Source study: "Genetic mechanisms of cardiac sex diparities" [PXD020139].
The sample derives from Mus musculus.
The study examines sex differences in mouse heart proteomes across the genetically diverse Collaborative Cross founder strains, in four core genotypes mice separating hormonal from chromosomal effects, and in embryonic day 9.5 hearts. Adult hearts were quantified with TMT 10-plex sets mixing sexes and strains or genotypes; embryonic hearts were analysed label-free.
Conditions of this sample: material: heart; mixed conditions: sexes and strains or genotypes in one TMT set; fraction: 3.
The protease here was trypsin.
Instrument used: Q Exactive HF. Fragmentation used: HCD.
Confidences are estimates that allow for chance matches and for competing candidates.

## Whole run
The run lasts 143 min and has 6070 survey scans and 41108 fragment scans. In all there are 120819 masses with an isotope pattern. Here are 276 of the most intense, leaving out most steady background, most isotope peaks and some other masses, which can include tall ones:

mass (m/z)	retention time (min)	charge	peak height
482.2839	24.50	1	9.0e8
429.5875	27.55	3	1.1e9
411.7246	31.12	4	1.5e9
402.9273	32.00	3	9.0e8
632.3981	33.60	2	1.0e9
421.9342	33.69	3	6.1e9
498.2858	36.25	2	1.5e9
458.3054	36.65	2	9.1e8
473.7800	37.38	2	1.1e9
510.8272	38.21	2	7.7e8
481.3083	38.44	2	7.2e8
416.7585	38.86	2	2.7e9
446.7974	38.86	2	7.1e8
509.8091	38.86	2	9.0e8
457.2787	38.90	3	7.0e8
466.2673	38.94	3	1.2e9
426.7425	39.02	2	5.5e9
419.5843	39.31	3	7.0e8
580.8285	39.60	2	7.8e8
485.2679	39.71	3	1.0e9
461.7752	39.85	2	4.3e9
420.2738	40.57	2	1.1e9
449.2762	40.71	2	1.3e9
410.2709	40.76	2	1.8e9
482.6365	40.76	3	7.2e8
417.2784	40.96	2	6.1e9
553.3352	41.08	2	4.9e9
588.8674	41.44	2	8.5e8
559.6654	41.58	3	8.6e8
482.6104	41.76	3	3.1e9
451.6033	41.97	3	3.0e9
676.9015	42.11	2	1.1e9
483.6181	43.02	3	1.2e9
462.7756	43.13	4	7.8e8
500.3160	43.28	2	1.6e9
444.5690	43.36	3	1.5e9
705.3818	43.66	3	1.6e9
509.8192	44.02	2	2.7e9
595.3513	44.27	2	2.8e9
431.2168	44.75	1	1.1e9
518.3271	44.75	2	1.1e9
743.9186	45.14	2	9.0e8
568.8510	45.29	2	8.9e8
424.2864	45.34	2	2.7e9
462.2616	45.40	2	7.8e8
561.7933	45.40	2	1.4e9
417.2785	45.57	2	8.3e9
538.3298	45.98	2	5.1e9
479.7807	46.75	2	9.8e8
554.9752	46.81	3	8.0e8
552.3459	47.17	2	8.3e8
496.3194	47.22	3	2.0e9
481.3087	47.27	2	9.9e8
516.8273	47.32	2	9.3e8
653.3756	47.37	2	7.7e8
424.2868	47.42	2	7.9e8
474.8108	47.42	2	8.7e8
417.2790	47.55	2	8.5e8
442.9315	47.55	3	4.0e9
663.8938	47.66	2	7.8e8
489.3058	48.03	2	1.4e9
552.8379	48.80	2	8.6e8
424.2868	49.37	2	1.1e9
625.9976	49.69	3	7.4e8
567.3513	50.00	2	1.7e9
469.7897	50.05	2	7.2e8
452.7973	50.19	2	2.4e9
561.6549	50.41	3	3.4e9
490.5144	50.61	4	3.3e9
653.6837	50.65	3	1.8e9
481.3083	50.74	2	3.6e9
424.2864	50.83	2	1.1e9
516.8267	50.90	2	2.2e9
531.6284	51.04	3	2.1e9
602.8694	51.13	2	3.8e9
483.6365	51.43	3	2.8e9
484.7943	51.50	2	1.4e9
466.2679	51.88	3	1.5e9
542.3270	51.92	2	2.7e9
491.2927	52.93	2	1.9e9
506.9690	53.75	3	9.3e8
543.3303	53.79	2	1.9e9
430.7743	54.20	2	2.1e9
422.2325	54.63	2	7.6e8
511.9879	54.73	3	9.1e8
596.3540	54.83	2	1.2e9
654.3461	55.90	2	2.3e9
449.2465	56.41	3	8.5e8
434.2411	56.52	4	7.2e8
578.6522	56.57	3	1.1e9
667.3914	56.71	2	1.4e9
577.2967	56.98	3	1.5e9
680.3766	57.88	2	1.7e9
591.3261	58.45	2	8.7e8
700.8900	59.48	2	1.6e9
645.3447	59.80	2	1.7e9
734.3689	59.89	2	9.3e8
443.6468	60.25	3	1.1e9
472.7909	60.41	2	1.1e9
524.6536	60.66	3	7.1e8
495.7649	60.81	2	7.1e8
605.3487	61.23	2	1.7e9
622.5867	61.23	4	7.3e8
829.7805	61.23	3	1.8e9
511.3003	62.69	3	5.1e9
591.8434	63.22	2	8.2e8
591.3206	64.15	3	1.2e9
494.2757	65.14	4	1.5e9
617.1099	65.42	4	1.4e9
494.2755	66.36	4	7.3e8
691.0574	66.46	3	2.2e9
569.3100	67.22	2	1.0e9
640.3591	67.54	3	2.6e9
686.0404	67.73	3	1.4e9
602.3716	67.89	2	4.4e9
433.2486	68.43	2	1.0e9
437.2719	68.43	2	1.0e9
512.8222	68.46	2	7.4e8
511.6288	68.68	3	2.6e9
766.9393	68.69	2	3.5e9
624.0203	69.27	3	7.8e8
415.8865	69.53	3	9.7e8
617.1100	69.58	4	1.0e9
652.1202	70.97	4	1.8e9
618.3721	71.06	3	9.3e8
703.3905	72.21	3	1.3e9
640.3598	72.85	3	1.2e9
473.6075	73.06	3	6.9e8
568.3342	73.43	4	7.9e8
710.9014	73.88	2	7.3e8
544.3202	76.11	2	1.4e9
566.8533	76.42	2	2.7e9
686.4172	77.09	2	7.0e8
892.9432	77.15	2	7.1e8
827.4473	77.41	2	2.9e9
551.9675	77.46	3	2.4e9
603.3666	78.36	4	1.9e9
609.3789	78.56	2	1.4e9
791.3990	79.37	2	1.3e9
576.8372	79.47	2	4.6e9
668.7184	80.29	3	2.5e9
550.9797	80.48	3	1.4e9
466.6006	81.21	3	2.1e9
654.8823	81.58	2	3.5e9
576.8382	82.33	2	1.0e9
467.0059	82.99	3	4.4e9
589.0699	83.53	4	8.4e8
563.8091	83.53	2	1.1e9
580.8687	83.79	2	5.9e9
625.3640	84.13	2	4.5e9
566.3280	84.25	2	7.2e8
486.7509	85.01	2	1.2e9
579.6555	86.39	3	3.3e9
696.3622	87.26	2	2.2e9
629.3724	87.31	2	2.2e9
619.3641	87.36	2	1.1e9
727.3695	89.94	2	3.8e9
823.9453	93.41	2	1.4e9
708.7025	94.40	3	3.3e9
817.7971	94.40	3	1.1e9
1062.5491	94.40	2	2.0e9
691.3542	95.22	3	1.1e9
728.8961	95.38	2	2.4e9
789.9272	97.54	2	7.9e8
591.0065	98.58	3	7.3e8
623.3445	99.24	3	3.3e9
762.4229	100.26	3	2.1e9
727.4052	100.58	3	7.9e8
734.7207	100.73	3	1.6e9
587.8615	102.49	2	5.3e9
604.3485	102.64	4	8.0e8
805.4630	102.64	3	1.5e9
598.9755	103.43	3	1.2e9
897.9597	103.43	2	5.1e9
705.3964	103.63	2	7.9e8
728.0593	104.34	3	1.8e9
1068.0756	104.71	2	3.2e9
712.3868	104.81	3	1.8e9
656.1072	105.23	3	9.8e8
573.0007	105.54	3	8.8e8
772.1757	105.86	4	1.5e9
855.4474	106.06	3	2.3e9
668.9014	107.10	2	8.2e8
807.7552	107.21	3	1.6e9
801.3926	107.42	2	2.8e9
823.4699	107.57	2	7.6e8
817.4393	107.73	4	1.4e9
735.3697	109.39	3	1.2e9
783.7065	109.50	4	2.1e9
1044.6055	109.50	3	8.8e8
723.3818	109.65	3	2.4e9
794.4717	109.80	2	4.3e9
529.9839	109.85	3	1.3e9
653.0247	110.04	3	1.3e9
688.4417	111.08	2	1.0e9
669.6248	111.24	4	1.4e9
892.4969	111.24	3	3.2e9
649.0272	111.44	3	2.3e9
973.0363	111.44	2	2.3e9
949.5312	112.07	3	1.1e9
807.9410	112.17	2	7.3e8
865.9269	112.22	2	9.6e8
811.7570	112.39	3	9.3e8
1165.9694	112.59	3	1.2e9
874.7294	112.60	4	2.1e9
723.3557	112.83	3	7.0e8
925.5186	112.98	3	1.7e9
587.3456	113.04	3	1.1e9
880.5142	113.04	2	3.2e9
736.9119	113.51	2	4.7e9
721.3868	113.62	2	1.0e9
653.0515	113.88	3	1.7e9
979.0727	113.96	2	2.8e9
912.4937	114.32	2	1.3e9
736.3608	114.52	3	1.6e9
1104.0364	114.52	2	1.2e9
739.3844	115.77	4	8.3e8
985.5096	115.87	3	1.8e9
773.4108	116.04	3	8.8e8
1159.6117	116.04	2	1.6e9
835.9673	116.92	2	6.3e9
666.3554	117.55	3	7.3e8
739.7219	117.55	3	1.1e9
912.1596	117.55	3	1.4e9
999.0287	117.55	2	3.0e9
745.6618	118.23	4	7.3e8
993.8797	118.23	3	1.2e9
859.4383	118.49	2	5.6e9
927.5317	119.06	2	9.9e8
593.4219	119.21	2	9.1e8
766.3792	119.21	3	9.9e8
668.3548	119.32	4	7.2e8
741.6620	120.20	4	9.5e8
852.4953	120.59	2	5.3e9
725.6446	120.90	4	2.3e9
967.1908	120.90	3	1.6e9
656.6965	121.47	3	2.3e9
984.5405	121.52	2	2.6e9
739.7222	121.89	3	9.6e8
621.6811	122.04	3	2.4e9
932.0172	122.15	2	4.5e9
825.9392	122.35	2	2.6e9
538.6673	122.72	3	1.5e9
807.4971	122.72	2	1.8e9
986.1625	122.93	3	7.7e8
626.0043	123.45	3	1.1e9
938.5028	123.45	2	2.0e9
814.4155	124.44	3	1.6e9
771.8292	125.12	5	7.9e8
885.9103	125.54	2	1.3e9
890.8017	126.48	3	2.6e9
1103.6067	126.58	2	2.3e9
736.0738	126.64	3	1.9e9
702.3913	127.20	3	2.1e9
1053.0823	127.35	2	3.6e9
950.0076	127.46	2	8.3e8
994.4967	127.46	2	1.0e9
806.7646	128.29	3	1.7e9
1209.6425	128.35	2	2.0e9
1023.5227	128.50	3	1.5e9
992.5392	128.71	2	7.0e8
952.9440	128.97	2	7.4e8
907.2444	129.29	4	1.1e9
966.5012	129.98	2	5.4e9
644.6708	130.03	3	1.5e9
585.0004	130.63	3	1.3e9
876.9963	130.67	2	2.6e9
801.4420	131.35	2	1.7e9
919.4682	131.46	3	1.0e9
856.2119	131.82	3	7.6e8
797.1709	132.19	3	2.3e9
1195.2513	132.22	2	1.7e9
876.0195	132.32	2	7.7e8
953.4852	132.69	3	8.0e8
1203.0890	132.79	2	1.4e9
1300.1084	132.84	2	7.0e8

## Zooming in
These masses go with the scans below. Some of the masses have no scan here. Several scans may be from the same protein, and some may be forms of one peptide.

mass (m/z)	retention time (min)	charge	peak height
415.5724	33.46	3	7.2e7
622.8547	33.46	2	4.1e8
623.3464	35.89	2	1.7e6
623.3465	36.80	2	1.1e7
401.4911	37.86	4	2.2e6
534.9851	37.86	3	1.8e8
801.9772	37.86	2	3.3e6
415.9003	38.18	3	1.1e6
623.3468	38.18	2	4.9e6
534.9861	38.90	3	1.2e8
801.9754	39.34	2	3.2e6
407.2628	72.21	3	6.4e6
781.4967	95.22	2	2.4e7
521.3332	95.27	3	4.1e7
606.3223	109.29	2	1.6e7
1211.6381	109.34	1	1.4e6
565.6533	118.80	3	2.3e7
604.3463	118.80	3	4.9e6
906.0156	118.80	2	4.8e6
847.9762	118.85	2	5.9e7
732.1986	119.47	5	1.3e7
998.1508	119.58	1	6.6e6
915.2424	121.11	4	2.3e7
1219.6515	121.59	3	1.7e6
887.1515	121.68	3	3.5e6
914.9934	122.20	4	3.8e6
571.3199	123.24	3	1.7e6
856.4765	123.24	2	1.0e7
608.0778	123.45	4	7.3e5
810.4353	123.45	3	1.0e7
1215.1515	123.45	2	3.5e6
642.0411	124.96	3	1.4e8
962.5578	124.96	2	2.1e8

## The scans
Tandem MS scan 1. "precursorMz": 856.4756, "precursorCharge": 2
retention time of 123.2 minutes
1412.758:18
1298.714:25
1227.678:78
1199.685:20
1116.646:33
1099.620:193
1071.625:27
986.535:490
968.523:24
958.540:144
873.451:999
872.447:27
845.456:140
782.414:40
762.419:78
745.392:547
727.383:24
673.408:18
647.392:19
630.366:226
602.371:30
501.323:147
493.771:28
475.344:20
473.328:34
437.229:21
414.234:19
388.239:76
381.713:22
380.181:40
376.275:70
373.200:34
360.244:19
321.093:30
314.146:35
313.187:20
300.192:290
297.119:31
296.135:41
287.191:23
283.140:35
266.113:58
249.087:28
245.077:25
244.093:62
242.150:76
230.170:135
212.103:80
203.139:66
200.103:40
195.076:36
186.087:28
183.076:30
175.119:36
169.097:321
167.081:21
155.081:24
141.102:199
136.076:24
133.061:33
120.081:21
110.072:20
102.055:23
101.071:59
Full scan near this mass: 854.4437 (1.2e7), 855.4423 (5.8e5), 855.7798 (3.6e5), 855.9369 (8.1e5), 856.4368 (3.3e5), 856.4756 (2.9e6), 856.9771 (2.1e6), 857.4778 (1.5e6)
Candidate peptides:
  [+229.1629]-GTLEDQIIQANPAL (confidence 0.99)
From: Myosin-6 (Myh6, Q02566) (or a close relative)
Fragment assignments: y2 = 203.139, y3 = 300.192, y4 = 414.234, b1 = 287.191, b2 = 388.239, b3 = 501.323, b4 = 630.366, b5 = 745.392, b6 = 873.451, b7 = 986.535, b8 = 1099.620, b9 = 1227.678, b10 = 1298.714, b11 = 1412.758, b5-H2O = 727.383, b7-H2O = 968.523, a2 = 360.244, a3 = 473.328, a4 = 602.371, a6 = 845.456, a7 = 958.540, a8 = 1071.625, a9 = 1199.685, internal PA-CO = 141.102, internal PA = 169.097, internal AN = 186.087, internal QA = 200.103, internal NP = 212.103, internal QI = 242.150, internal DQ = 244.093, internal ED = 245.077, internal ANP = 283.140, internal IQA = 313.187, internal QAN = 314.146, imm(Q) = 101.071, imm(E) = 102.055, whole tag = 230.170

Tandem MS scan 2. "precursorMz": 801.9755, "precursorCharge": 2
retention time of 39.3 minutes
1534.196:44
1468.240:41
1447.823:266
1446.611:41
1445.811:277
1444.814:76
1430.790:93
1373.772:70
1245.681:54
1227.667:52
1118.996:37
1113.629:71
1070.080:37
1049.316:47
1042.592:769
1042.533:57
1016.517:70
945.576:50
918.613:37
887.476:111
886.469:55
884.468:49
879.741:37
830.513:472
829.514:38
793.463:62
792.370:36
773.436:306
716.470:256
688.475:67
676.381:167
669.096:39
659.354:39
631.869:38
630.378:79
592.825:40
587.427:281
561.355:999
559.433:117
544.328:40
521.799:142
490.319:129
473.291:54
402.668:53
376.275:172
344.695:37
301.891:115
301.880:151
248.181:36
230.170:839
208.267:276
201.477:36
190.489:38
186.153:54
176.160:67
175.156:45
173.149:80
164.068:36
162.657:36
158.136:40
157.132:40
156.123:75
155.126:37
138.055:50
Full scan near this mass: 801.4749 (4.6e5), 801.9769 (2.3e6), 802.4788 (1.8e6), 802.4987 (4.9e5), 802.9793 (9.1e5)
Candidate peptides:
  [+229.1629]-K[+229.1629]ENPN[+0.9840]ANK[+229.1629] (confidence 0.99)
From: Myosin-6 (Myh6, Q02566)
Fragment assignments: y1 = 376.275, y2 = 490.319, y3 = 561.355, y4 = 676.381, y5 = 773.436, y6 = 887.476, y7 = 1016.517, b1 = 587.427, b2 = 716.470, b3 = 830.513, b5 = 1042.592, b5 2+ = 521.799, b6 = 1113.629, b7 = 1227.667, y2-NH3 = 473.291, y3-NH3 = 544.328, y4-NH3 = 659.354, a1 = 559.433, a2 = 688.475, prec-NH3 2+ = 793.463, whole tag = 230.170

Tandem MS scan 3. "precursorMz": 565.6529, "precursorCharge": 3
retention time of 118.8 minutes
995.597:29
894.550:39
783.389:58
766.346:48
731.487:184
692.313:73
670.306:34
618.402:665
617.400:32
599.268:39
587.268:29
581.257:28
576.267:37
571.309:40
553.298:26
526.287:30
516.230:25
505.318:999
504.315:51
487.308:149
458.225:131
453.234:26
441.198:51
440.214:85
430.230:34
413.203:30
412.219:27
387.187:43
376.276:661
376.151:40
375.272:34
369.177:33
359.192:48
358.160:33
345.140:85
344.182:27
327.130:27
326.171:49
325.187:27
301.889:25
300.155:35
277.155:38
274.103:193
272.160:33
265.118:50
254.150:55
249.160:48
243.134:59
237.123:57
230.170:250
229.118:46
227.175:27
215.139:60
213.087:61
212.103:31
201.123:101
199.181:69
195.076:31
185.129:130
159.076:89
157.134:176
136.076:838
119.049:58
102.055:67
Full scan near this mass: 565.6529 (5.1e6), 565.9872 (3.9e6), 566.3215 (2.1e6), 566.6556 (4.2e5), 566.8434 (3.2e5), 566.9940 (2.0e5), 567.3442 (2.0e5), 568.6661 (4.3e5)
Candidate peptides:
  LASADIETYLLEK[+229.1629] (confidence 0.99)
From: Myosin-6 (Myh6, Q02566) (or a close relative)
Fragment assignments: y1 = 376.276, y2 = 505.318, y3 = 618.402, y4 = 731.487, y5 = 894.550, y6 = 995.597, b2 = 185.129, b3 = 272.160, b5 = 458.225, b6 = 571.309, y2-H2O = 487.308, b3-H2O = 254.150, b4-H2O = 325.187, b5-H2O = 440.214, b6-H2O = 553.298, b8-H2O = 783.389, a2 = 157.134, a5 = 430.230, internal AS = 159.076, internal LL-CO = 199.181, internal DI-CO = 201.123, internal IE-CO = 215.139, internal LL = 227.175, internal DI = 229.118, internal TY-CO = 237.123, internal IE = 243.134, internal YL-CO = 249.160, internal TY = 265.118, internal SAD = 274.103, internal YL = 277.155, internal ADI = 300.155, internal IET-H2O = 326.171, internal IET = 344.182, internal ASAD = 345.140, internal DIE = 358.160, internal SADI = 387.187, imm(E) = 102.055, imm(Y) = 136.076, whole tag = 230.170

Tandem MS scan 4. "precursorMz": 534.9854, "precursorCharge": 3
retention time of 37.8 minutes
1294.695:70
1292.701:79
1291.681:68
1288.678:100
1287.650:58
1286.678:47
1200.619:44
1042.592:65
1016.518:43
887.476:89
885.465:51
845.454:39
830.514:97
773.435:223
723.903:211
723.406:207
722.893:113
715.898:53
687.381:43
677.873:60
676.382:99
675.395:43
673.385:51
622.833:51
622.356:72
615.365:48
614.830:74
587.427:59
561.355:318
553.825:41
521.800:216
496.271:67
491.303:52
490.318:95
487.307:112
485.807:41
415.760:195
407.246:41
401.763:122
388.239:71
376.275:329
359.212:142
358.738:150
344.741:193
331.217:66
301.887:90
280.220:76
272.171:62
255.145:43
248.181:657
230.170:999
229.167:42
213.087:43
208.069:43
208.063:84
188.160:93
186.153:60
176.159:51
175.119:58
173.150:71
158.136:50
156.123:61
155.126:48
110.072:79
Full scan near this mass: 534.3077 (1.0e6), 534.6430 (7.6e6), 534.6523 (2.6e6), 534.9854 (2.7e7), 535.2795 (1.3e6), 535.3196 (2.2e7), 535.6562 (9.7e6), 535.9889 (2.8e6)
The same neutral mass as scan 2, at another charge. Recurring here: that scan's b5 2+, y1, y2, y3, y4, y5, y6 and y7.
Candidate peptides:
  [+229.1629]-K[+229.1629]ENPN[+0.9840]ANK[+229.1629] (confidence 0.99)
From: Myosin-6 (Myh6, Q02566)
Fragment assignments: y1 = 376.275, y2 = 490.318, y3 = 561.355, y4 = 676.382, y5 = 773.435, y6 = 887.476, y7 = 1016.518, b1 = 587.427, b2 2+ = 358.738, b3 = 830.514, b3 2+ = 415.760, b5 = 1042.592, b5 2+ = 521.800, b3-NH3 2+ = 407.246, whole tag = 230.170

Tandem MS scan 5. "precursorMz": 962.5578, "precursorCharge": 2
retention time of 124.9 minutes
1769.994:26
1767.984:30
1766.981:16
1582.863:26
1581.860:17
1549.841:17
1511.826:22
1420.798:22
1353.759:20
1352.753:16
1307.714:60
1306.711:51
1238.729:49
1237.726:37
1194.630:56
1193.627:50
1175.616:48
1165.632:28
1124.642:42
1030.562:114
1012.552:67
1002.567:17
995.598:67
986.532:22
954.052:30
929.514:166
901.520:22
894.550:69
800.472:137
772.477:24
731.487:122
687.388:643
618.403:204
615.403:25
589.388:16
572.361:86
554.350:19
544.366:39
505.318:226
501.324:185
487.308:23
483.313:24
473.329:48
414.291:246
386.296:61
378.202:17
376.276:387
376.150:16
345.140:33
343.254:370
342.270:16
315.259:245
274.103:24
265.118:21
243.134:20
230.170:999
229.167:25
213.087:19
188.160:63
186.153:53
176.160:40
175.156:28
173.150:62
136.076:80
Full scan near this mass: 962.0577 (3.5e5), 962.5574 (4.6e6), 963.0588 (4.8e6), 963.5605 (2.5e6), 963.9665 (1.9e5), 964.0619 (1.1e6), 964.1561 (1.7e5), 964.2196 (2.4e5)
Compared with scan 3, this peptide measures about 229.16 Da heavier. The peaks in common include scan 3's y1, y2, y3, y4, y5 and y6. Shifted by that mass: scan 3's b2 to 414.291, b3 to 501.324, b5 to 687.388, b6 to 800.472.
Candidate peptides:
  [+229.1629]-LASADIETYLLEK[+229.1629] (confidence 0.99)
From: Myosin-6 (Myh6, Q02566) (or a close relative)
Fragment assignments: y1 = 376.276, y2 = 505.318, y3 = 618.403, y4 = 731.487, y5 = 894.550, y6 = 995.598, y7 = 1124.642, y8 = 1237.726, y9 = 1352.753, y12 = 1581.860, b1 = 343.254, b2 = 414.291, b3 = 501.324, b4 = 572.361, b5 = 687.388, b6 = 800.472, b7 = 929.514, b8 = 1030.562, b9 = 1193.627, b10 = 1306.711, y2-H2O = 487.308, b3-H2O = 483.313, b4-H2O = 554.350, b8-H2O = 1012.552, b9-H2O = 1175.616, a1 = 315.259, a2 = 386.296, a3 = 473.329, a4 = 544.366, a6 = 772.477, a7 = 901.520, a8 = 1002.567, a9 = 1165.632, internal IE = 243.134, internal TY = 265.118, internal SAD = 274.103, internal ASAD = 345.140, internal TYL = 378.202, imm(Y) = 136.076, whole tag = 230.170, b9 isotope = 1194.630, y8 isotope = 1238.729, b10 isotope = 1307.714, y9 isotope = 1353.759, y12 isotope = 1582.863

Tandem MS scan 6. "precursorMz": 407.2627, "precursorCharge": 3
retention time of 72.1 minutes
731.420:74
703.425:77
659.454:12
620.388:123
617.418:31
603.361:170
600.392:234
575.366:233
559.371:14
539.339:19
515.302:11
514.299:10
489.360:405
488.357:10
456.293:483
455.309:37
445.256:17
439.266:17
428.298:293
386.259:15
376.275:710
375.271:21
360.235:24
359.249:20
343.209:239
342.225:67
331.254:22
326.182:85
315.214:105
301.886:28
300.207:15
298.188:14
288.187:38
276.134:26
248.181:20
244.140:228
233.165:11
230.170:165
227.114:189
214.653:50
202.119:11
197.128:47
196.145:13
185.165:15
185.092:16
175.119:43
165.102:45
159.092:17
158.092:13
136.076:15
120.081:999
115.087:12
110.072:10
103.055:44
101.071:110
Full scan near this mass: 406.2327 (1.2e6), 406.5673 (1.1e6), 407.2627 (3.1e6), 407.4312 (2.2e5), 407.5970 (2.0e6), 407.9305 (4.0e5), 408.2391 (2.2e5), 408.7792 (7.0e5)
Candidate peptides:
  SRVIFQLK[+229.1629] (confidence 0.99)
From: Myosin-6 (Myh6, Q02566) (or a close relative)
Fragment assignments: y1 = 376.275, y2 = 489.360, y3 = 617.418, b2 = 244.140, b3 = 343.209, b4 = 456.293, b5 = 603.361, b6 = 731.420, y1-NH3 = 359.249, y3-NH3 = 600.392, b2-NH3 = 227.114, b3-NH3 = 326.182, b4-NH3 = 439.266, a3 = 315.214, a4 = 428.298, a5 = 575.366, a6 = 703.425, internal FQ = 276.134, imm(Q) = 101.071, imm(F) = 120.081, whole tag = 230.170

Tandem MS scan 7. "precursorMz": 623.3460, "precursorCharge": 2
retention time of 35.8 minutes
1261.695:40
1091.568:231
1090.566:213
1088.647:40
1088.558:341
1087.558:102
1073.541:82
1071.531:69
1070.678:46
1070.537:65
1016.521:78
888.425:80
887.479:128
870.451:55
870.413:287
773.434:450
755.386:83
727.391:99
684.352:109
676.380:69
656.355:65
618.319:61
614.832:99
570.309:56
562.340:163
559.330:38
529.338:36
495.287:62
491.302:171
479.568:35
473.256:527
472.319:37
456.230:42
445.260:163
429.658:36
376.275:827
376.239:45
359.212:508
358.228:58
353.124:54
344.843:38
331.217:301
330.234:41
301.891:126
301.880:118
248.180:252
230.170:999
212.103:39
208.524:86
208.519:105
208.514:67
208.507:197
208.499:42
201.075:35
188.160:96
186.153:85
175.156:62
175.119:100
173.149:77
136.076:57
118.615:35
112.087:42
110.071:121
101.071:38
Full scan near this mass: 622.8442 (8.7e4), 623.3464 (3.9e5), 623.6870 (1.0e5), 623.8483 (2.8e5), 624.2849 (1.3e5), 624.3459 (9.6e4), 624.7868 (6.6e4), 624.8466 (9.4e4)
Compared with scan 4, the neutral mass is about 357.26 Da lighter. Recurring here: scan 4's y1, y4, y5 and y6. Moved by the same mass: that scan's b3 to 473.256 (b2 here).
Candidate peptides:
  [+229.1629]-ENPNAN[+0.9840]K[+229.1629] (confidence 0.99)
From: Myosin-6 (Myh6, Q02566)
Fragment assignments: y1 = 376.275, y2 = 491.302, y3 = 562.340, y4 = 676.380, y5 = 773.434, y6 = 887.479, b1 = 359.212, b2 = 473.256, b3 = 570.309, b4 = 684.352, b5 = 755.386, b6 = 870.413, y6-NH3 = 870.451, b2-NH3 = 456.230, a1 = 331.217, a2 = 445.260, a4 = 656.355, a5 = 727.391, prec-NH3 2+ = 614.832, internal NP = 212.103, whole tag = 230.170

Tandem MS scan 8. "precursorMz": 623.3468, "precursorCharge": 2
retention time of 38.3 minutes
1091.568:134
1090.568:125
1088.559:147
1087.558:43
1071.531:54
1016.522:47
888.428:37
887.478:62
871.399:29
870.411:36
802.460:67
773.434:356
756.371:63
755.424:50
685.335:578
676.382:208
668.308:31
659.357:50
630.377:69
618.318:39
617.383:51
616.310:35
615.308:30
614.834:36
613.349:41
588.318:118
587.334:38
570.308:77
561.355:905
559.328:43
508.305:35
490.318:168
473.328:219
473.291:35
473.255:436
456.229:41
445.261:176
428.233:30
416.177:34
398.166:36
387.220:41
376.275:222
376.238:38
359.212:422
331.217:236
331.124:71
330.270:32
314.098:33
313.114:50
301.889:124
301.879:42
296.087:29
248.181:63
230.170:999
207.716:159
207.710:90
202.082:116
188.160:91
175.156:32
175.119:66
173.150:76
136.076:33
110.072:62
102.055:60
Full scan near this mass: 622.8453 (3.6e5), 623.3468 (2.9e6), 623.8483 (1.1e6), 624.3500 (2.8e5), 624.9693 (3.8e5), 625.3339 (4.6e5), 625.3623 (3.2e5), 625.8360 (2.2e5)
The same precursor as scan 7, but 2 min later. A modification may sit on another residue here, which would move the fragments between the two sites. Shared peaks include that scan's b1, b2, b3, b6, y1, y4, y5 and y6.
Candidate peptides:
  [+229.1629]-ENPN[+0.9840]ANK[+229.1629] (confidence 0.99)
From: Myosin-6 (Myh6, Q02566)
Fragment assignments: y1 = 376.275, y2 = 490.318, y3 = 561.355, y4 = 676.382, y5 = 773.434, y5 2+ = 387.220, y6 = 887.478, b1 = 359.212, b2 = 473.255, b3 = 570.308, b4 = 685.335, b5 = 756.371, b6 = 870.411, y2-NH3 = 473.291, y4-NH3 = 659.357, b2-NH3 = 456.229, b4-NH3 = 668.308, a1 = 331.217, a2 = 445.261, prec-NH3 2+ = 614.834, internal NPN[+0.9840]A = 398.166, imm(E) = 102.055, whole tag = 230.170

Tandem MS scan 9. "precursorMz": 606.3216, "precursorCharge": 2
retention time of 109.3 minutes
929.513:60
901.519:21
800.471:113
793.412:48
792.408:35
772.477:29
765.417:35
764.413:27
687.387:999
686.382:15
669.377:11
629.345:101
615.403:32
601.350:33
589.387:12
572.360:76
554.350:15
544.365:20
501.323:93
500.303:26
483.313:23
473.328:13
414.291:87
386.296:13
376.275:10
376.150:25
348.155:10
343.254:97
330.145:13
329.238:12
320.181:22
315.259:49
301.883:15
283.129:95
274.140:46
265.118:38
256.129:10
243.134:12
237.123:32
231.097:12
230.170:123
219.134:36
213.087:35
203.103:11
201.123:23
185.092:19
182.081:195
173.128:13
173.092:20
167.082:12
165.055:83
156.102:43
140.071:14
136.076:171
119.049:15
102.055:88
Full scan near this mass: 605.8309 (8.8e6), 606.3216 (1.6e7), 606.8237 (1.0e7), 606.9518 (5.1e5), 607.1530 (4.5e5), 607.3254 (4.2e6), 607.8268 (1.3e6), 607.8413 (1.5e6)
Against scan 5, the neutral mass is about 712.47 Da lighter. Shared peaks include scan 5's b1, b2, b3, b4, b5, b6 and b7. Shifted by that mass: scan 5's y5 to 182.081 (y1 here), y6 to 283.129 (y2 here).
Candidate peptides:
  [+229.1629]-LASADIETY (confidence 0.99)
From: Myosin-6 (Myh6, Q02566) (or a close relative)
Fragment assignments: y1 = 182.081, y2 = 283.129, b1 = 343.254, b2 = 414.291, b3 = 501.323, b4 = 572.360, b5 = 687.387, b6 = 800.471, b7 = 929.513, y2-H2O = 265.118, b3-H2O = 483.313, b4-H2O = 554.350, b5-H2O = 669.377, a1 = 315.259, a2 = 386.296, a3 = 473.328, a4 = 544.365, a6 = 772.477, a7 = 901.519, internal ET-CO = 203.103, internal ET-H2O = 213.087, internal ET = 231.097, internal IE = 243.134, imm(E) = 102.055, imm(Y) = 136.076, whole tag = 230.170

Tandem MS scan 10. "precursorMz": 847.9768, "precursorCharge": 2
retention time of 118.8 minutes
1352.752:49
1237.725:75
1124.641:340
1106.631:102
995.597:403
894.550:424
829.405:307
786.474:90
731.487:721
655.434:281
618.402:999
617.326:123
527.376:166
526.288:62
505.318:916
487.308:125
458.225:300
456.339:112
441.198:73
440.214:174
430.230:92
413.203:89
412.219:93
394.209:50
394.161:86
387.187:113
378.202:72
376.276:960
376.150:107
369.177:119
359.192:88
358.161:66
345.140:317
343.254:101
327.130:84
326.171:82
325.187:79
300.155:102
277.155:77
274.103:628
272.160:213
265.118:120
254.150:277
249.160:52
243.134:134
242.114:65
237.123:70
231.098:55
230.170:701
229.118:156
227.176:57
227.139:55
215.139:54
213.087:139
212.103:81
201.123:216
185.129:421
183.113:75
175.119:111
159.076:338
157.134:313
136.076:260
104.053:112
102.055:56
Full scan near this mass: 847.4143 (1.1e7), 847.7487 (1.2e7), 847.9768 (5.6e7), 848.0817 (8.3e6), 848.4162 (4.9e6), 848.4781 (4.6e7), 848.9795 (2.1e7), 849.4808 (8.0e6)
Same neutral mass as scan 3, at another charge and at about the same time. The peaks in common include scan 3's b3, b5, y1, y2, y3, y4, y5 and y6.
Candidate peptides:
  LASADIETYLLEK[+229.1629] (confidence 0.99)
From: Myosin-6 (Myh6, Q02566) (or a close relative)
Fragment assignments: y1 = 376.276, y2 = 505.318, y3 = 618.402, y4 = 731.487, y5 = 894.550, y6 = 995.597, y7 = 1124.641, y8 = 1237.725, y9 = 1352.752, b2 = 185.129, b3 = 272.160, b5 = 458.225, y2-H2O = 487.308, y7-H2O = 1106.631, b3-H2O = 254.150, b4-H2O = 325.187, b5-H2O = 440.214, a2 = 157.134, a5 = 430.230, internal AS = 159.076, internal DI-CO = 201.123, internal ET-H2O = 213.087, internal IE-CO = 215.139, internal LL = 227.176, internal DI = 229.118, internal ET = 231.098, internal TY-CO = 237.123, internal IE = 243.134, internal YL-CO = 249.160, internal TY = 265.118, internal SAD = 274.103, internal YL = 277.155, internal ADI = 300.155, internal ASAD = 345.140, internal DIE = 358.161, internal ETY-H2O = 376.150, internal TYL = 378.202, internal SADI = 387.187, internal ETY = 394.161, imm(E) = 102.055, imm(Y) = 136.076, whole tag = 230.170

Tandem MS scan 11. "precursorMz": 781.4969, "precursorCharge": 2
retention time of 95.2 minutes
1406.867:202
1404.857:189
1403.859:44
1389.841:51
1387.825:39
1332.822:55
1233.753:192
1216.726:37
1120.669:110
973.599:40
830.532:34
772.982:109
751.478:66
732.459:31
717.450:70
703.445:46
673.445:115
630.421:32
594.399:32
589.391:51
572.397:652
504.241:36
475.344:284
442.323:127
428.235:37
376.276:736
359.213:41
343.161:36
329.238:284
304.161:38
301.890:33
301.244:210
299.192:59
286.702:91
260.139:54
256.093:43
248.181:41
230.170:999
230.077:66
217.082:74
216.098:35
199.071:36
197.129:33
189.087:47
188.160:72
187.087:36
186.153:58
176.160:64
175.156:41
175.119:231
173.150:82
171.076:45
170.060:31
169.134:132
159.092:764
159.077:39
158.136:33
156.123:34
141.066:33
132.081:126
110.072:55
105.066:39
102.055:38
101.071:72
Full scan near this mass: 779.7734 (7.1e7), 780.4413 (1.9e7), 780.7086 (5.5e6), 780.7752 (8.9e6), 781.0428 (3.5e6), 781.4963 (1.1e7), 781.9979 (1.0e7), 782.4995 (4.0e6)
Candidate peptides:
  [+229.1629]-VIFQLK[+229.1629]AER (confidence 0.99)
From: Myosin-6 (Myh6, Q02566) (or a close relative)
Fragment assignments: y1 = 175.119, y2 = 304.161, y4 = 732.459, y6 = 973.599, y7 = 1120.669, y8 = 1233.753, b1 = 329.238, b2 = 442.323, b3 = 589.391, b4 = 717.450, b5 = 830.532, b6 2+ = 594.399, y8-NH3 = 1216.726, a1 = 301.244, prec-NH3 2+ = 772.982, imm(Q) = 101.071, imm(E) = 102.055, whole tag = 230.170

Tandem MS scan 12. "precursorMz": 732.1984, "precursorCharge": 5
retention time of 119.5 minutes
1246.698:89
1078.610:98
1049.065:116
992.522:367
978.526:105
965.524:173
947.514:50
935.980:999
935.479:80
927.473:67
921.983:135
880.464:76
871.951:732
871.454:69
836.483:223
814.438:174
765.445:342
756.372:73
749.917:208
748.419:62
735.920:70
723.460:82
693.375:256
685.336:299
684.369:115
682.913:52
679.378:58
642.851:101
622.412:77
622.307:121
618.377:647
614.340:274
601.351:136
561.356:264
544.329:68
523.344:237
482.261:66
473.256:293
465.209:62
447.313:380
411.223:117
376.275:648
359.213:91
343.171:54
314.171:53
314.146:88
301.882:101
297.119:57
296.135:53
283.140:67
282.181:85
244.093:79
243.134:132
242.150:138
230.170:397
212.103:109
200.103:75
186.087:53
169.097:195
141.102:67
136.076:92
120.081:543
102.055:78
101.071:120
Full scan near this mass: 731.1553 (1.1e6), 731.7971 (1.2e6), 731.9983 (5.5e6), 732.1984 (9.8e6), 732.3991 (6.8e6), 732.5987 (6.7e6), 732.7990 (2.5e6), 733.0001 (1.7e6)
Candidate peptides:
  [+229.1629]-ENPN[+0.9840]ANK[+229.1629]GTLEDQIIQANPALEAFGNAK[+229.1629] with an M+1 precursor (confidence 0.90)
From: Myosin-6 (Myh6, Q02566)
Fragment assignments: y1 = 376.275, y2 = 447.313, y3 = 561.356, y4 = 618.377, y5 = 765.445, y6 = 836.483, y7 = 965.524, y8 = 1078.610, y10 = 1246.698, b1 = 359.213, b2 = 473.256, b4 = 685.336, b5 = 756.372, b7 2+ = 614.340, b8 2+ = 642.851, b9 2+ = 693.375, b10 2+ = 749.917, b11 2+ = 814.438, b12 2+ = 871.951, b13 2+ = 935.980, b14 2+ = 992.522, b15 2+ = 1049.065, y3-NH3 = 544.329, y4-NH3 = 601.351, y5-NH3 = 748.419, y7-H2O = 947.514, b9-H2O 2+ = 684.369, b13-NH3 2+ = 927.473, internal PA-CO = 141.102, internal PA = 169.097, internal AN = 186.087, internal QA = 200.103, internal NP = 212.103, internal QI = 242.150, internal LE = 243.134, internal DQ = 244.093, internal PAL = 282.181, internal ANP = 283.140, internal QAN = 314.146, internal ALE = 314.171, internal PALE = 411.223, internal PALEA = 482.261, imm(Q) = 101.071, imm(E) = 102.055, imm(F) = 120.081, whole tag = 230.170

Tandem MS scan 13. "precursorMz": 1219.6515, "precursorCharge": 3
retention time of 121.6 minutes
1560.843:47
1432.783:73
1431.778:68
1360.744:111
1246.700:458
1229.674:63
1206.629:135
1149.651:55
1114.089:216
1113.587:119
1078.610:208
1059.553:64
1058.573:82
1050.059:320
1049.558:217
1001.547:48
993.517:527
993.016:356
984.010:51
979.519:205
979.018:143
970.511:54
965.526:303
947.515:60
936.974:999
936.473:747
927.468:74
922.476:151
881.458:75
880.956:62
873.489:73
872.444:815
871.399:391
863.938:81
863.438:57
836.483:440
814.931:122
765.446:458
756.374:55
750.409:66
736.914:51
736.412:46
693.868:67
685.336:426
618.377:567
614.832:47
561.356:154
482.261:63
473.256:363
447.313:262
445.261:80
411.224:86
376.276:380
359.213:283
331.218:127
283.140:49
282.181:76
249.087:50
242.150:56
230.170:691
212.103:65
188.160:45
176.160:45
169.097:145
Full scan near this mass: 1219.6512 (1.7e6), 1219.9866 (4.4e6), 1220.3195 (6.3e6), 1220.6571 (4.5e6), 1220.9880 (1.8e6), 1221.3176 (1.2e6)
Candidate peptides:
  [+229.1629]-ENPN[+0.9840]ANK[+229.1629]GTLEDQIIQANPALEAFGNAK[+229.1629] with an M+1 precursor (confidence 0.90)
From: Myosin-6 (Myh6, Q02566)
Fragment assignments: y1 = 376.276, y2 = 447.313, y3 = 561.356, y4 = 618.377, y5 = 765.446, y6 = 836.483, y7 = 965.526, y8 = 1078.610, y9 = 1149.651, y10 = 1246.700, y11 = 1360.744, y12 = 1431.778, b1 = 359.213, b2 = 473.256, b4 = 685.336, b5 = 756.374, y7-H2O = 947.515, y10-NH3 = 1229.674, y21-NH3 2+ = 1206.629, b12-NH3 2+ = 863.438, b13-NH3 2+ = 927.468, b14-NH3 2+ = 984.010, a1 = 331.218, a2 = 445.261, internal PA = 169.097, internal NP = 212.103, internal QI = 242.150, internal PAL = 282.181, internal ANP = 283.140, internal PALE = 411.224, internal PALEA = 482.261, whole tag = 230.170, b12-NH3 2+ isotope = 863.938, y12 isotope = 1432.783

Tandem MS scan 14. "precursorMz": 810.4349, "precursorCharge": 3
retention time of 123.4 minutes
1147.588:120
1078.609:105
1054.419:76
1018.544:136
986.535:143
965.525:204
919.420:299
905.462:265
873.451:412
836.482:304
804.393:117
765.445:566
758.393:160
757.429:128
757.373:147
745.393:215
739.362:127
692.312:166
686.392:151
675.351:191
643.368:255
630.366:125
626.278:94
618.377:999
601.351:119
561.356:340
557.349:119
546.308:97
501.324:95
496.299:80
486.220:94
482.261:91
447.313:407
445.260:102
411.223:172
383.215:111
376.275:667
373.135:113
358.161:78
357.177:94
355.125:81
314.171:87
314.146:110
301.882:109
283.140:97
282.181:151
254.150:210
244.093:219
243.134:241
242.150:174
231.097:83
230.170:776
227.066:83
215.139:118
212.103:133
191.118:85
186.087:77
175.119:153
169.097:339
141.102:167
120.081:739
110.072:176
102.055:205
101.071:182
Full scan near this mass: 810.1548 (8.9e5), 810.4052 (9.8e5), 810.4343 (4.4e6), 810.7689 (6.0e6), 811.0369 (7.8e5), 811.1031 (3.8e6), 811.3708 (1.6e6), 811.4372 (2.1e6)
Candidate peptides:
  GTLEDQIIQANPALEAFGNAK[+229.1629] (confidence 0.90)
From: Myosin-6 (Myh6, Q02566) (or a close relative)
Fragment assignments: y1 = 376.275, y2 = 447.313, y3 = 561.356, y4 = 618.377, y5 = 765.445, y6 = 836.482, y7 = 965.525, y8 = 1078.609, b7 = 757.373, y4-NH3 = 601.351, b3-H2O = 254.150, b6-H2O = 626.278, b7-H2O = 739.362, internal PAL = 282.181, internal ANP = 283.140, internal QAN = 314.146, internal ALE = 314.171, internal EDQ-H2O = 355.125, internal DQI = 357.177, internal LED = 358.161, internal EDQ = 373.135, internal PALE = 411.223, internal PALEA = 482.261, internal LEDQ = 486.220, imm(Q) = 101.071, imm(E) = 102.055, imm(F) = 120.081, whole tag = 230.170

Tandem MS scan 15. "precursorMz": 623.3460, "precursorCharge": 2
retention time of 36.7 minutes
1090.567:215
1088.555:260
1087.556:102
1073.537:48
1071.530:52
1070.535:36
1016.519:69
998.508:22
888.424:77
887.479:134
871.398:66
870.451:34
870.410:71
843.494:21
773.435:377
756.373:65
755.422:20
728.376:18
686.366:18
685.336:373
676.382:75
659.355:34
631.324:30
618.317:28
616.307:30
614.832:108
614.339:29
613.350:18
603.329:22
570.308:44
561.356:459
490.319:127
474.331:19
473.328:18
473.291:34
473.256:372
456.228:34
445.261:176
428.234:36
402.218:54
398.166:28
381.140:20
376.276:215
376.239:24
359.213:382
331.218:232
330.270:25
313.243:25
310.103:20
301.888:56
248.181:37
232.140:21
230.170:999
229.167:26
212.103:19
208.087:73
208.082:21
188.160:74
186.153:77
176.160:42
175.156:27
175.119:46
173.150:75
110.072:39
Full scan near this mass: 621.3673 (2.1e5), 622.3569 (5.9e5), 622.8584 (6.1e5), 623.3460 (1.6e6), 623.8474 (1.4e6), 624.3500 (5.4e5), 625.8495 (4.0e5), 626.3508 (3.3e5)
Same precursor as scan 7. A modification may sit on another residue here, which would move the fragments between the two sites. Shared peaks include that scan's b1, b2, b3, b6, y1, y4, y5 and y6.
Candidate peptides:
  [+229.1629]-ENPN[+0.9840]ANK[+229.1629] (confidence 0.99)
From: Myosin-6 (Myh6, Q02566)
Fragment assignments: y1 = 376.276, y2 = 490.319, y3 = 561.356, y4 = 676.382, y5 = 773.435, y6 = 887.479, b1 = 359.213, b2 = 473.256, b3 = 570.308, b4 = 685.336, b5 = 756.373, b6 = 870.410, y2-NH3 = 473.291, y4-NH3 = 659.355, y6-NH3 = 870.451, b2-NH3 = 456.228, a1 = 331.218, a2 = 445.261, a5 = 728.376, prec-H2O 2+ = 614.339, prec-NH3 2+ = 614.832, internal NP = 212.103, internal NPN[+0.9840]A = 398.166, whole tag = 230.170

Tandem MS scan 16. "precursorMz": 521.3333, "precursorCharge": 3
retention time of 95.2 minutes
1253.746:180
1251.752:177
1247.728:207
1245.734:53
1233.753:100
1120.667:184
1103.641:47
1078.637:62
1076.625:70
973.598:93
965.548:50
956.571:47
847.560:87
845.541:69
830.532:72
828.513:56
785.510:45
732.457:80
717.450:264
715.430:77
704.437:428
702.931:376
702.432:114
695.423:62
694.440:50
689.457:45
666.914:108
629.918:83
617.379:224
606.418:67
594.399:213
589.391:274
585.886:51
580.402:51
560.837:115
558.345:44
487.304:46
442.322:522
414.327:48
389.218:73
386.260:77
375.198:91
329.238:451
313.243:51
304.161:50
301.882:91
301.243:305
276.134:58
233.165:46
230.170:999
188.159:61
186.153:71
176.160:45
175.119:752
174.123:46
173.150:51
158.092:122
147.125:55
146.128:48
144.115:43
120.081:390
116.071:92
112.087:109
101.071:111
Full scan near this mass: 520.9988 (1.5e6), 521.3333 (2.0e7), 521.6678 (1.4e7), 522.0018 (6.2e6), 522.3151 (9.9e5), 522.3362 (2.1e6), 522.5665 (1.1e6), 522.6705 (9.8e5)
Same neutral mass as scan 11, in a different charge state and at about the same time. The peaks in common include that scan's b5, b6 2+, y1, y2, y4, y6, y7 and y8.
Candidate peptides:
  [+229.1629]-VIFQLK[+229.1629]AER (confidence 0.99)
From: Myosin-6 (Myh6, Q02566) (or a close relative)
Fragment assignments: y1 = 175.119, y2 = 304.161, y3 = 375.198, y4 = 732.457, y5 = 845.541, y6 = 973.598, y6 2+ = 487.304, y7 = 1120.667, y7 2+ = 560.837, y8 = 1233.753, y8 2+ = 617.379, b1 = 329.238, b2 = 442.322, b3 = 589.391, b4 = 717.450, b5 = 830.532, b6 2+ = 594.399, b7 2+ = 629.918, b8 2+ = 694.440, y1-NH3 = 158.092, y4-NH3 = 715.430, y5-NH3 = 828.513, y6-NH3 = 956.571, y7-NH3 = 1103.641, b6-NH3 2+ = 585.886, a1 = 301.243, a2 = 414.327, a4 = 689.457, internal FQ = 276.134, internal IFQ = 389.218, internal K[+229.1629]AE = 558.345, imm(Q) = 101.071, imm(R-NH3) = 112.087, imm(F) = 120.081, whole tag = 230.170

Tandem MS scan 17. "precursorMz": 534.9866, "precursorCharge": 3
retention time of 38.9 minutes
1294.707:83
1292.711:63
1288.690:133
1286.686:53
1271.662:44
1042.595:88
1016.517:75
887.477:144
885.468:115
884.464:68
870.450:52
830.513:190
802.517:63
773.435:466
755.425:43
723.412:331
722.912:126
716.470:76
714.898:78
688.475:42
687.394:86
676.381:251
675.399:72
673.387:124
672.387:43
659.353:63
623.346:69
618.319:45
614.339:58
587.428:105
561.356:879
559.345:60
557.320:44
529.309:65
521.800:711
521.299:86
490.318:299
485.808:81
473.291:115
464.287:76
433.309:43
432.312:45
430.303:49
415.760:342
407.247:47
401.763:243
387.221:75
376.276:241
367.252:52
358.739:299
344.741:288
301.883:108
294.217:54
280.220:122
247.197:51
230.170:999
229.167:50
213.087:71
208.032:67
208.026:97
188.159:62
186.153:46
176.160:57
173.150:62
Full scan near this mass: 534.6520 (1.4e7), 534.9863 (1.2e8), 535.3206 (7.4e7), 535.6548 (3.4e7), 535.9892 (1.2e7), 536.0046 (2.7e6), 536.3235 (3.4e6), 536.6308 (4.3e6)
The same neutral mass as scan 2, at another charge and at about the same time. Recurring here: scan 2's b5 2+, y1, y2, y3, y4, y5, y6 and y7.
Candidate peptides:
  [+229.1629]-K[+229.1629]ENPN[+0.9840]ANK[+229.1629] (confidence 0.99)
From: Myosin-6 (Myh6, Q02566)
Fragment assignments: y1 = 376.276, y2 = 490.318, y3 = 561.356, y4 = 676.381, y5 = 773.435, y5 2+ = 387.221, y6 = 887.477, y7 = 1016.517, b1 = 587.428, b1 2+ = 294.217, b2 = 716.470, b2 2+ = 358.739, b3 = 830.513, b3 2+ = 415.760, b4 2+ = 464.287, b5 = 1042.595, b5 2+ = 521.800, b6 2+ = 557.320, b7 2+ = 614.339, y2-NH3 = 473.291, y4-NH3 = 659.353, y6-NH3 = 870.450, b3-NH3 2+ = 407.247, a2 = 688.475, a3 = 802.517, prec-NH3 3+ = 529.309, internal PN[+0.9840] = 213.087, whole tag = 230.170

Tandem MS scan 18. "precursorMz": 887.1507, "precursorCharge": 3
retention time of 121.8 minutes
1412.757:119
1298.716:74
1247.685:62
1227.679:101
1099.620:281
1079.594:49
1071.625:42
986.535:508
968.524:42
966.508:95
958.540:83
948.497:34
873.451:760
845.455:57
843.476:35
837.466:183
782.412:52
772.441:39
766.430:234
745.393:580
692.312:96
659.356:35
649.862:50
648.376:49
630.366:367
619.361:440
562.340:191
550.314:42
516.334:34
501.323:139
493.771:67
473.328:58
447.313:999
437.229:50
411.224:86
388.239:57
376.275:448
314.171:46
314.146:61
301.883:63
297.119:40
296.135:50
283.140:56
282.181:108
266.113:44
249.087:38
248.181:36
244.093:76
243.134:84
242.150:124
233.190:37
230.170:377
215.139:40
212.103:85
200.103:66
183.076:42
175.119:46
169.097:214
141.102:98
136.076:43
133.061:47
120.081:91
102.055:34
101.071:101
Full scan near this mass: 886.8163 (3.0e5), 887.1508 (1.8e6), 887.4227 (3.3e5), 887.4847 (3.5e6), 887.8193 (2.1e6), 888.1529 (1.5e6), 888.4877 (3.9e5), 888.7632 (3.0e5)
Relative to scan 1, this peptide measures about 947.49 Da heavier. The peaks in common include that scan's b4, b5, b6, b7, b8, b9, b10 and b11. Shifted by that mass: scan 1's y3 to 1247.685 (y10 here).
Candidate peptides:
  [+229.1629]-GTLEDQIIQANPALEAFGN[+0.9840]AK[+229.1629] (confidence 0.99)
From: Myosin-6 (Myh6, Q02566) (or a close relative)
Fragment assignments: y1 = 376.275, y2 = 447.313, y3 = 562.340, y4 = 619.361, y5 = 766.430, y6 = 837.466, y7 = 966.508, y8 = 1079.594, y10 = 1247.685, b2 = 388.239, b3 = 501.323, b4 = 630.366, b5 = 745.393, b6 = 873.451, b7 = 986.535, b8 = 1099.620, b9 = 1227.679, b10 = 1298.716, b11 = 1412.757, y7-H2O = 948.497, b7-H2O = 968.524, a3 = 473.328, a6 = 845.455, a7 = 958.540, a8 = 1071.625, internal PA-CO = 141.102, internal PA = 169.097, internal QA = 200.103, internal NP = 212.103, internal TL = 215.139, internal QI = 242.150, internal LE = 243.134, internal DQ = 244.093, internal PAL = 282.181, internal ANP = 283.140, internal QAN = 314.146, internal ALE = 314.171, internal PALE = 411.224, imm(Q) = 101.071, imm(E) = 102.055, imm(F) = 120.081, whole tag = 230.170

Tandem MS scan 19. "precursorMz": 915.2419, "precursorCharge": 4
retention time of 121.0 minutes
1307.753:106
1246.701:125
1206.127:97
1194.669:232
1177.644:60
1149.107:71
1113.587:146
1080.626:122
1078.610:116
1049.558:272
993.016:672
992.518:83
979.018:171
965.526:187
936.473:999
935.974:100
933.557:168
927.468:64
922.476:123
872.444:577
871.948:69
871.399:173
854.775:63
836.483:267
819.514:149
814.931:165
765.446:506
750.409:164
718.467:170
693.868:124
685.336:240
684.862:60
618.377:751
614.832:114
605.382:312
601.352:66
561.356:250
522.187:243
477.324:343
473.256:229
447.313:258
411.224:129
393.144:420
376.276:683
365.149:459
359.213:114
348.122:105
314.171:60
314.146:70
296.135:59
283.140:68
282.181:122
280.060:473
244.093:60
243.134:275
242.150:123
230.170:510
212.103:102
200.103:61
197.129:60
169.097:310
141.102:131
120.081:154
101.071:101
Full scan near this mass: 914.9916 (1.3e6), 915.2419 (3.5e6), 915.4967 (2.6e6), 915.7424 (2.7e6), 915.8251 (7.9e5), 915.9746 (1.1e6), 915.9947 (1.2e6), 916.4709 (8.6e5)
Candidate peptides:
  [+229.1629]-ENPN[+0.9840]ANK[+229.1629]GTLEDQIIQANPALEAFGNAK[+229.1629] with an M+2 precursor (confidence 0.85)
  anything else (confidence 0.15)
From: Myosin-6 (Myh6, Q02566)
Fragment assignments: y1 = 376.276, y2 = 447.313, y3 = 561.356, y4 = 618.377, y5 = 765.446, y6 = 836.483, y7 = 965.526, y8 = 1078.610, y10 = 1246.701, b1 = 359.213, b2 = 473.256, b4 = 685.336, b12 2+ = 871.948, b13 2+ = 935.974, b14 2+ = 992.518, y4-NH3 = 601.352, b9-NH3 2+ = 684.862, b13-NH3 2+ = 927.468, internal PAL = 282.181, internal ANP = 283.140, internal QAN = 314.146, internal ALE = 314.171, internal PALE = 411.224, imm(Q) = 101.071, imm(F) = 120.081, whole tag = 230.170, b12 2+ isotope = 872.444, b13 2+ isotope = 936.473, b14 2+ isotope = 993.016

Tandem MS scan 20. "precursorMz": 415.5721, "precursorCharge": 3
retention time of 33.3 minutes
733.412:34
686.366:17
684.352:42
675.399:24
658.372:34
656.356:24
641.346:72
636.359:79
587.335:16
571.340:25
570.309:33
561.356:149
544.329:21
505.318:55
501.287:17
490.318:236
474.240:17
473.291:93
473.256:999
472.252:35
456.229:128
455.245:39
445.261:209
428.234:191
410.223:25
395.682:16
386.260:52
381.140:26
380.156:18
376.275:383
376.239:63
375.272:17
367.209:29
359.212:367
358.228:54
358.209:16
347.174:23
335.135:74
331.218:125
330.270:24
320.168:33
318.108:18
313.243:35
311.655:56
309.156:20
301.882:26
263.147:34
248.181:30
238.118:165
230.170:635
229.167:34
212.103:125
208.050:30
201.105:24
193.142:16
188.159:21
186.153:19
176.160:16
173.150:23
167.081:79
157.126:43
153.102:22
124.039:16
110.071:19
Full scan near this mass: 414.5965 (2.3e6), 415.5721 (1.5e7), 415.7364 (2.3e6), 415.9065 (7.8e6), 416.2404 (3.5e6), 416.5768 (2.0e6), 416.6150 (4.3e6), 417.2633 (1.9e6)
Compared with scan 7, this peptide measures about 0.98 Da lighter. Recurring here: that scan's b1, b2, b3, b4 and y1. Moved by the same mass: that scan's y2 to 490.318, y3 to 561.356, y4 to 675.399.
Candidate peptides:
  [+229.1629]-ENPNANK[+229.1629] (confidence 0.99)
From: Myosin-6 (Myh6, Q02566)
Fragment assignments: y1 = 376.275, y2 = 490.318, y3 = 561.356, y4 = 675.399, b1 = 359.212, b2 = 473.256, b3 = 570.309, b4 = 684.352, y2-NH3 = 473.291, y3-NH3 = 544.329, y4-NH3 = 658.372, b2-H2O = 455.245, b2-NH3 = 456.229, a1 = 331.218, a2 = 445.261, a4 = 656.356, internal NP = 212.103, whole tag = 230.170

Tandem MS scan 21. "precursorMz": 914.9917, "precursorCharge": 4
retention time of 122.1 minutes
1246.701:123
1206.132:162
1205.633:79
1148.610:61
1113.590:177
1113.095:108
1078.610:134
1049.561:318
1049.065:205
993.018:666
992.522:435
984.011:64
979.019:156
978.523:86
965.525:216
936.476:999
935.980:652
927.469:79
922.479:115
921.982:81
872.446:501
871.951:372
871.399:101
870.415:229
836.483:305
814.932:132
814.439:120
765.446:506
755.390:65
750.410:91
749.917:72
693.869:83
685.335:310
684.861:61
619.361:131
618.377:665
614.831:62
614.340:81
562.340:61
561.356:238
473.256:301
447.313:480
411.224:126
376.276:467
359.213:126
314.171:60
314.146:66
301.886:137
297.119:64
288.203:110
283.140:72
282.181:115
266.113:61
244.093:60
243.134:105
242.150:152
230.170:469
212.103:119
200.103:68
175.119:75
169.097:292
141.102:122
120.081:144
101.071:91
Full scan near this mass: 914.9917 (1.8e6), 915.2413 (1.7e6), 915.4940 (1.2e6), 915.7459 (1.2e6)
Candidate peptides:
  [+229.1629]-ENPN[+0.9840]ANK[+229.1629]GTLEDQIIQANPALEAFGNAK[+229.1629] with an M+1 precursor (confidence 0.65)
  [+229.1629]-ENPNAN[+0.9840]K[+229.1629]GTLEDQIIQANPALEAFGNAK[+229.1629] with an M+1 precursor (confidence 0.20)
From: Myosin-6 (Myh6, Q02566)
Fragment assignments under the best match: y1 = 376.276, y2 = 447.313, y3 = 561.356, y4 = 618.377, y5 = 765.446, y6 = 836.483, y7 = 965.525, y8 = 1078.610, y10 = 1246.701, b1 = 359.213, b2 = 473.256, b4 = 685.335, b6 = 870.415, b7 2+ = 614.340, b10 2+ = 749.917, b11 2+ = 814.439, b12 2+ = 871.951, b13 2+ = 935.980, b14 2+ = 992.522, b15 2+ = 1049.065, b16 2+ = 1113.095, b17 2+ = 1148.610, b18 2+ = 1205.633, y21-H2O 2+ = 1206.132, b9-NH3 2+ = 684.861, b13-NH3 2+ = 927.469, b14-NH3 2+ = 984.011, internal PA-CO = 141.102, internal PA = 169.097, internal QA = 200.103, internal NP = 212.103, internal QI = 242.150, internal LE = 243.134, internal DQ = 244.093, internal PAL = 282.181, internal ANP = 283.140, internal QAN = 314.146, internal ALE = 314.171, internal PALE = 411.224, imm(Q) = 101.071, imm(F) = 120.081, whole tag = 230.170, b12 2+ isotope = 872.446, b13 2+ isotope = 936.476, b14 2+ isotope = 993.018, b15 2+ isotope = 1049.561, b16 2+ isotope = 1113.590

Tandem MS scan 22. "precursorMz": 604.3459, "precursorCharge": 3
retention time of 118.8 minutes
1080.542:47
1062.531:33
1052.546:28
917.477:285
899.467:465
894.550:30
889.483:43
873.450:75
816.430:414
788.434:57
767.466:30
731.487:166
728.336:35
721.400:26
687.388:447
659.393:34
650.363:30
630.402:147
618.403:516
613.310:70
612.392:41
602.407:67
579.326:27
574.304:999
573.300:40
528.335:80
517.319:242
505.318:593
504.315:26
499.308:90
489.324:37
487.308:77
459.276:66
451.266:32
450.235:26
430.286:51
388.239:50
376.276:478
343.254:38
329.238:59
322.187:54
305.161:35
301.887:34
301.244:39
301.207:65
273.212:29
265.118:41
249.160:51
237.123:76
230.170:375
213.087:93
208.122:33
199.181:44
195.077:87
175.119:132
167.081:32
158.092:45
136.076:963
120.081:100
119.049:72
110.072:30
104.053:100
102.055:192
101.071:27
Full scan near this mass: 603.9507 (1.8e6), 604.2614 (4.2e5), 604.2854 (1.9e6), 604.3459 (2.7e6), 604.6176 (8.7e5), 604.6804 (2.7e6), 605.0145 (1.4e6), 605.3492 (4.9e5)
Relative to scan 5, this peptide measures about 113.09 Da lighter. Recurring here: scan 5's y1, y2, y3, y4 and y5. Shifted by that mass: scan 5's b2 to 301.207 (b1 here), b3 to 388.239 (b2 here), b4 to 459.276 (b3 here), b5 to 574.304 (b4 here), b6 to 687.388 (b5 here).
Candidate peptides:
  [+229.1629]-ASADIETYLLEK[+229.1629] (confidence 0.99)
From: Myosin-6 (Myh6, Q02566) (or a close relative)
Fragment assignments: y1 = 376.276, y2 = 505.318, y3 = 618.403, y4 = 731.487, y5 = 894.550, b1 = 301.207, b2 = 388.239, b3 = 459.276, b4 = 574.304, b5 = 687.388, b6 = 816.430, b7 = 917.477, b8 = 1080.542, y2-H2O = 487.308, b7-H2O = 899.467, b8-H2O = 1062.531, a1 = 273.212, a5 = 659.393, a6 = 788.434, a7 = 889.483, a8 = 1052.546, internal TY-CO = 237.123, internal TY = 265.118, imm(E) = 102.055, imm(Y) = 136.076, whole tag = 230.170

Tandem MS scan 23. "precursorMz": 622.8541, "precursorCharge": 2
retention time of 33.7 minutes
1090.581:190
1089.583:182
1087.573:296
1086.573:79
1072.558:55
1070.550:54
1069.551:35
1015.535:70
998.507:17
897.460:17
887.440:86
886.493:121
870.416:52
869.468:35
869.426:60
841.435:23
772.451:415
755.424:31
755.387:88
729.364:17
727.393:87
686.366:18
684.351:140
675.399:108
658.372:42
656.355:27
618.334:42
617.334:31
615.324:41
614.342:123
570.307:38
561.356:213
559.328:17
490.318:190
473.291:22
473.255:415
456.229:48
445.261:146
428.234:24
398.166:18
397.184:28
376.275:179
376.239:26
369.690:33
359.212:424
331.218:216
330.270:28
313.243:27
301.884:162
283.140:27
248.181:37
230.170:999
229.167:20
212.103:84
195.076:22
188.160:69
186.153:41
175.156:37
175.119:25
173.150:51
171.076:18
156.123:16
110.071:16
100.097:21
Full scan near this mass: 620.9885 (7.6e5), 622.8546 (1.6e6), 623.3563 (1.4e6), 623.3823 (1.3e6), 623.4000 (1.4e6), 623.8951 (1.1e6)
The same neutral mass as scan 20, in a different charge state and at about the same time. The peaks in common include scan 20's b1, b2, b3, b4, y1, y2, y3 and y4.
Candidate peptides:
  [+229.1629]-ENPNANK[+229.1629] (confidence 0.99)
From: Myosin-6 (Myh6, Q02566)
Fragment assignments: y1 = 376.275, y2 = 490.318, y3 = 561.356, y4 = 675.399, y5 = 772.451, y6 = 886.493, b1 = 359.212, b2 = 473.255, b3 = 570.307, b4 = 684.351, b5 = 755.387, b6 = 869.426, y2-NH3 = 473.291, y4-NH3 = 658.372, y5-NH3 = 755.424, y6-NH3 = 869.468, b2-NH3 = 456.229, a1 = 331.218, a2 = 445.261, a4 = 656.355, a5 = 727.393, a6 = 841.435, prec-NH3 2+ = 614.342, internal NP = 212.103, internal PNA = 283.140, internal NPNA = 397.184, whole tag = 230.170

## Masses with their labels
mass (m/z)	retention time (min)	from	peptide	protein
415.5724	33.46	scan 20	[+229.1629]-ENPNANK[+229.1629]	Myh6
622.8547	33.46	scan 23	[+229.1629]-ENPNANK[+229.1629]	Myh6
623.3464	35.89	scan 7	[+229.1629]-ENPNAN[+0.9840]K[+229.1629]	Myh6
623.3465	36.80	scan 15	[+229.1629]-ENPN[+0.9840]ANK[+229.1629]	Myh6
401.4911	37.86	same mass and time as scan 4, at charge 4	[+229.1629]-K[+229.1629]ENPN[+0.9840]ANK[+229.1629]	Myh6
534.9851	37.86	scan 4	[+229.1629]-K[+229.1629]ENPN[+0.9840]ANK[+229.1629]	Myh6
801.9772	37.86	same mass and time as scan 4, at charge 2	[+229.1629]-K[+229.1629]ENPN[+0.9840]ANK[+229.1629]	Myh6
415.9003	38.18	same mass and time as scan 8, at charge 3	[+229.1629]-ENPN[+0.9840]ANK[+229.1629]	Myh6
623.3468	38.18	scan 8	[+229.1629]-ENPN[+0.9840]ANK[+229.1629]	Myh6
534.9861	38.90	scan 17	[+229.1629]-K[+229.1629]ENPN[+0.9840]ANK[+229.1629]	Myh6
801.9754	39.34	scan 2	[+229.1629]-K[+229.1629]ENPN[+0.9840]ANK[+229.1629]	Myh6
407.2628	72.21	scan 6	SRVIFQLK[+229.1629]	Myh6 (or a close relative)
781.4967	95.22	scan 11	[+229.1629]-VIFQLK[+229.1629]AER	Myh6 (or a close relative)
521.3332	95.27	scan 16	[+229.1629]-VIFQLK[+229.1629]AER	Myh6 (or a close relative)
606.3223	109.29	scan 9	[+229.1629]-LASADIETY	Myh6 (or a close relative)
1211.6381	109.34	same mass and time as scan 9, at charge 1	[+229.1629]-LASADIETY	Myh6 (or a close relative)
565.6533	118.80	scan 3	LASADIETYLLEK[+229.1629]	Myh6 (or a close relative)
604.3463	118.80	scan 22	[+229.1629]-ASADIETYLLEK[+229.1629]	Myh6 (or a close relative)
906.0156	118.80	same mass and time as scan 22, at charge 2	[+229.1629]-ASADIETYLLEK[+229.1629]	Myh6 (or a close relative)
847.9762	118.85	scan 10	LASADIETYLLEK[+229.1629]	Myh6 (or a close relative)
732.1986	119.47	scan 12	[+229.1629]-ENPN[+0.9840]ANK[+229.1629]GTLEDQIIQANPALEAFGNAK[+229.1629] with an M+1 precursor	Myh6
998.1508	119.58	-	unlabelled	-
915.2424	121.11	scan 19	[+229.1629]-ENPN[+0.9840]ANK[+229.1629]GTLEDQIIQANPALEAFGNAK[+229.1629] with an M+2 precursor	Myh6
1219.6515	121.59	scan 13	[+229.1629]-ENPN[+0.9840]ANK[+229.1629]GTLEDQIIQANPALEAFGNAK[+229.1629] with an M+1 precursor	Myh6
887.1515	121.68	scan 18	[+229.1629]-GTLEDQIIQANPALEAFGN[+0.9840]AK[+229.1629]	Myh6 (or a close relative)
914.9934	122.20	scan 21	[+229.1629]-ENPN[+0.9840]ANK[+229.1629]GTLEDQIIQANPALEAFGNAK[+229.1629] with an M+1 precursor (uncertain)	Myh6
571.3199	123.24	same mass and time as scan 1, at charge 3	[+229.1629]-GTLEDQIIQANPAL	Myh6 (or a close relative)
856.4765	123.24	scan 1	[+229.1629]-GTLEDQIIQANPAL	Myh6 (or a close relative)
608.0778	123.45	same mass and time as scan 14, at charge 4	GTLEDQIIQANPALEAFGNAK[+229.1629]	Myh6 (or a close relative)
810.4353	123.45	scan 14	GTLEDQIIQANPALEAFGNAK[+229.1629]	Myh6 (or a close relative)
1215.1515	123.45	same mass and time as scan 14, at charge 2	GTLEDQIIQANPALEAFGNAK[+229.1629]	Myh6 (or a close relative)
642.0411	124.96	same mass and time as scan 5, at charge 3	[+229.1629]-LASADIETYLLEK[+229.1629]	Myh6 (or a close relative)
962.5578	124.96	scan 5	[+229.1629]-LASADIETYLLEK[+229.1629]	Myh6 (or a close relative)

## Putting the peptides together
- Scans 1, 2, 3, 4, 5, 6, 7, 8, 9, 10, 11, 12, 13, 14, 15, 16, 17, 18, 19, 20, 21, 22 and 23: 10 peptides of Myosin-6 (Myh6, Q02566). These scans cover residues 207-235 and 259-282 of its 1938 residues. 7 of the peptides could also come from a close relative.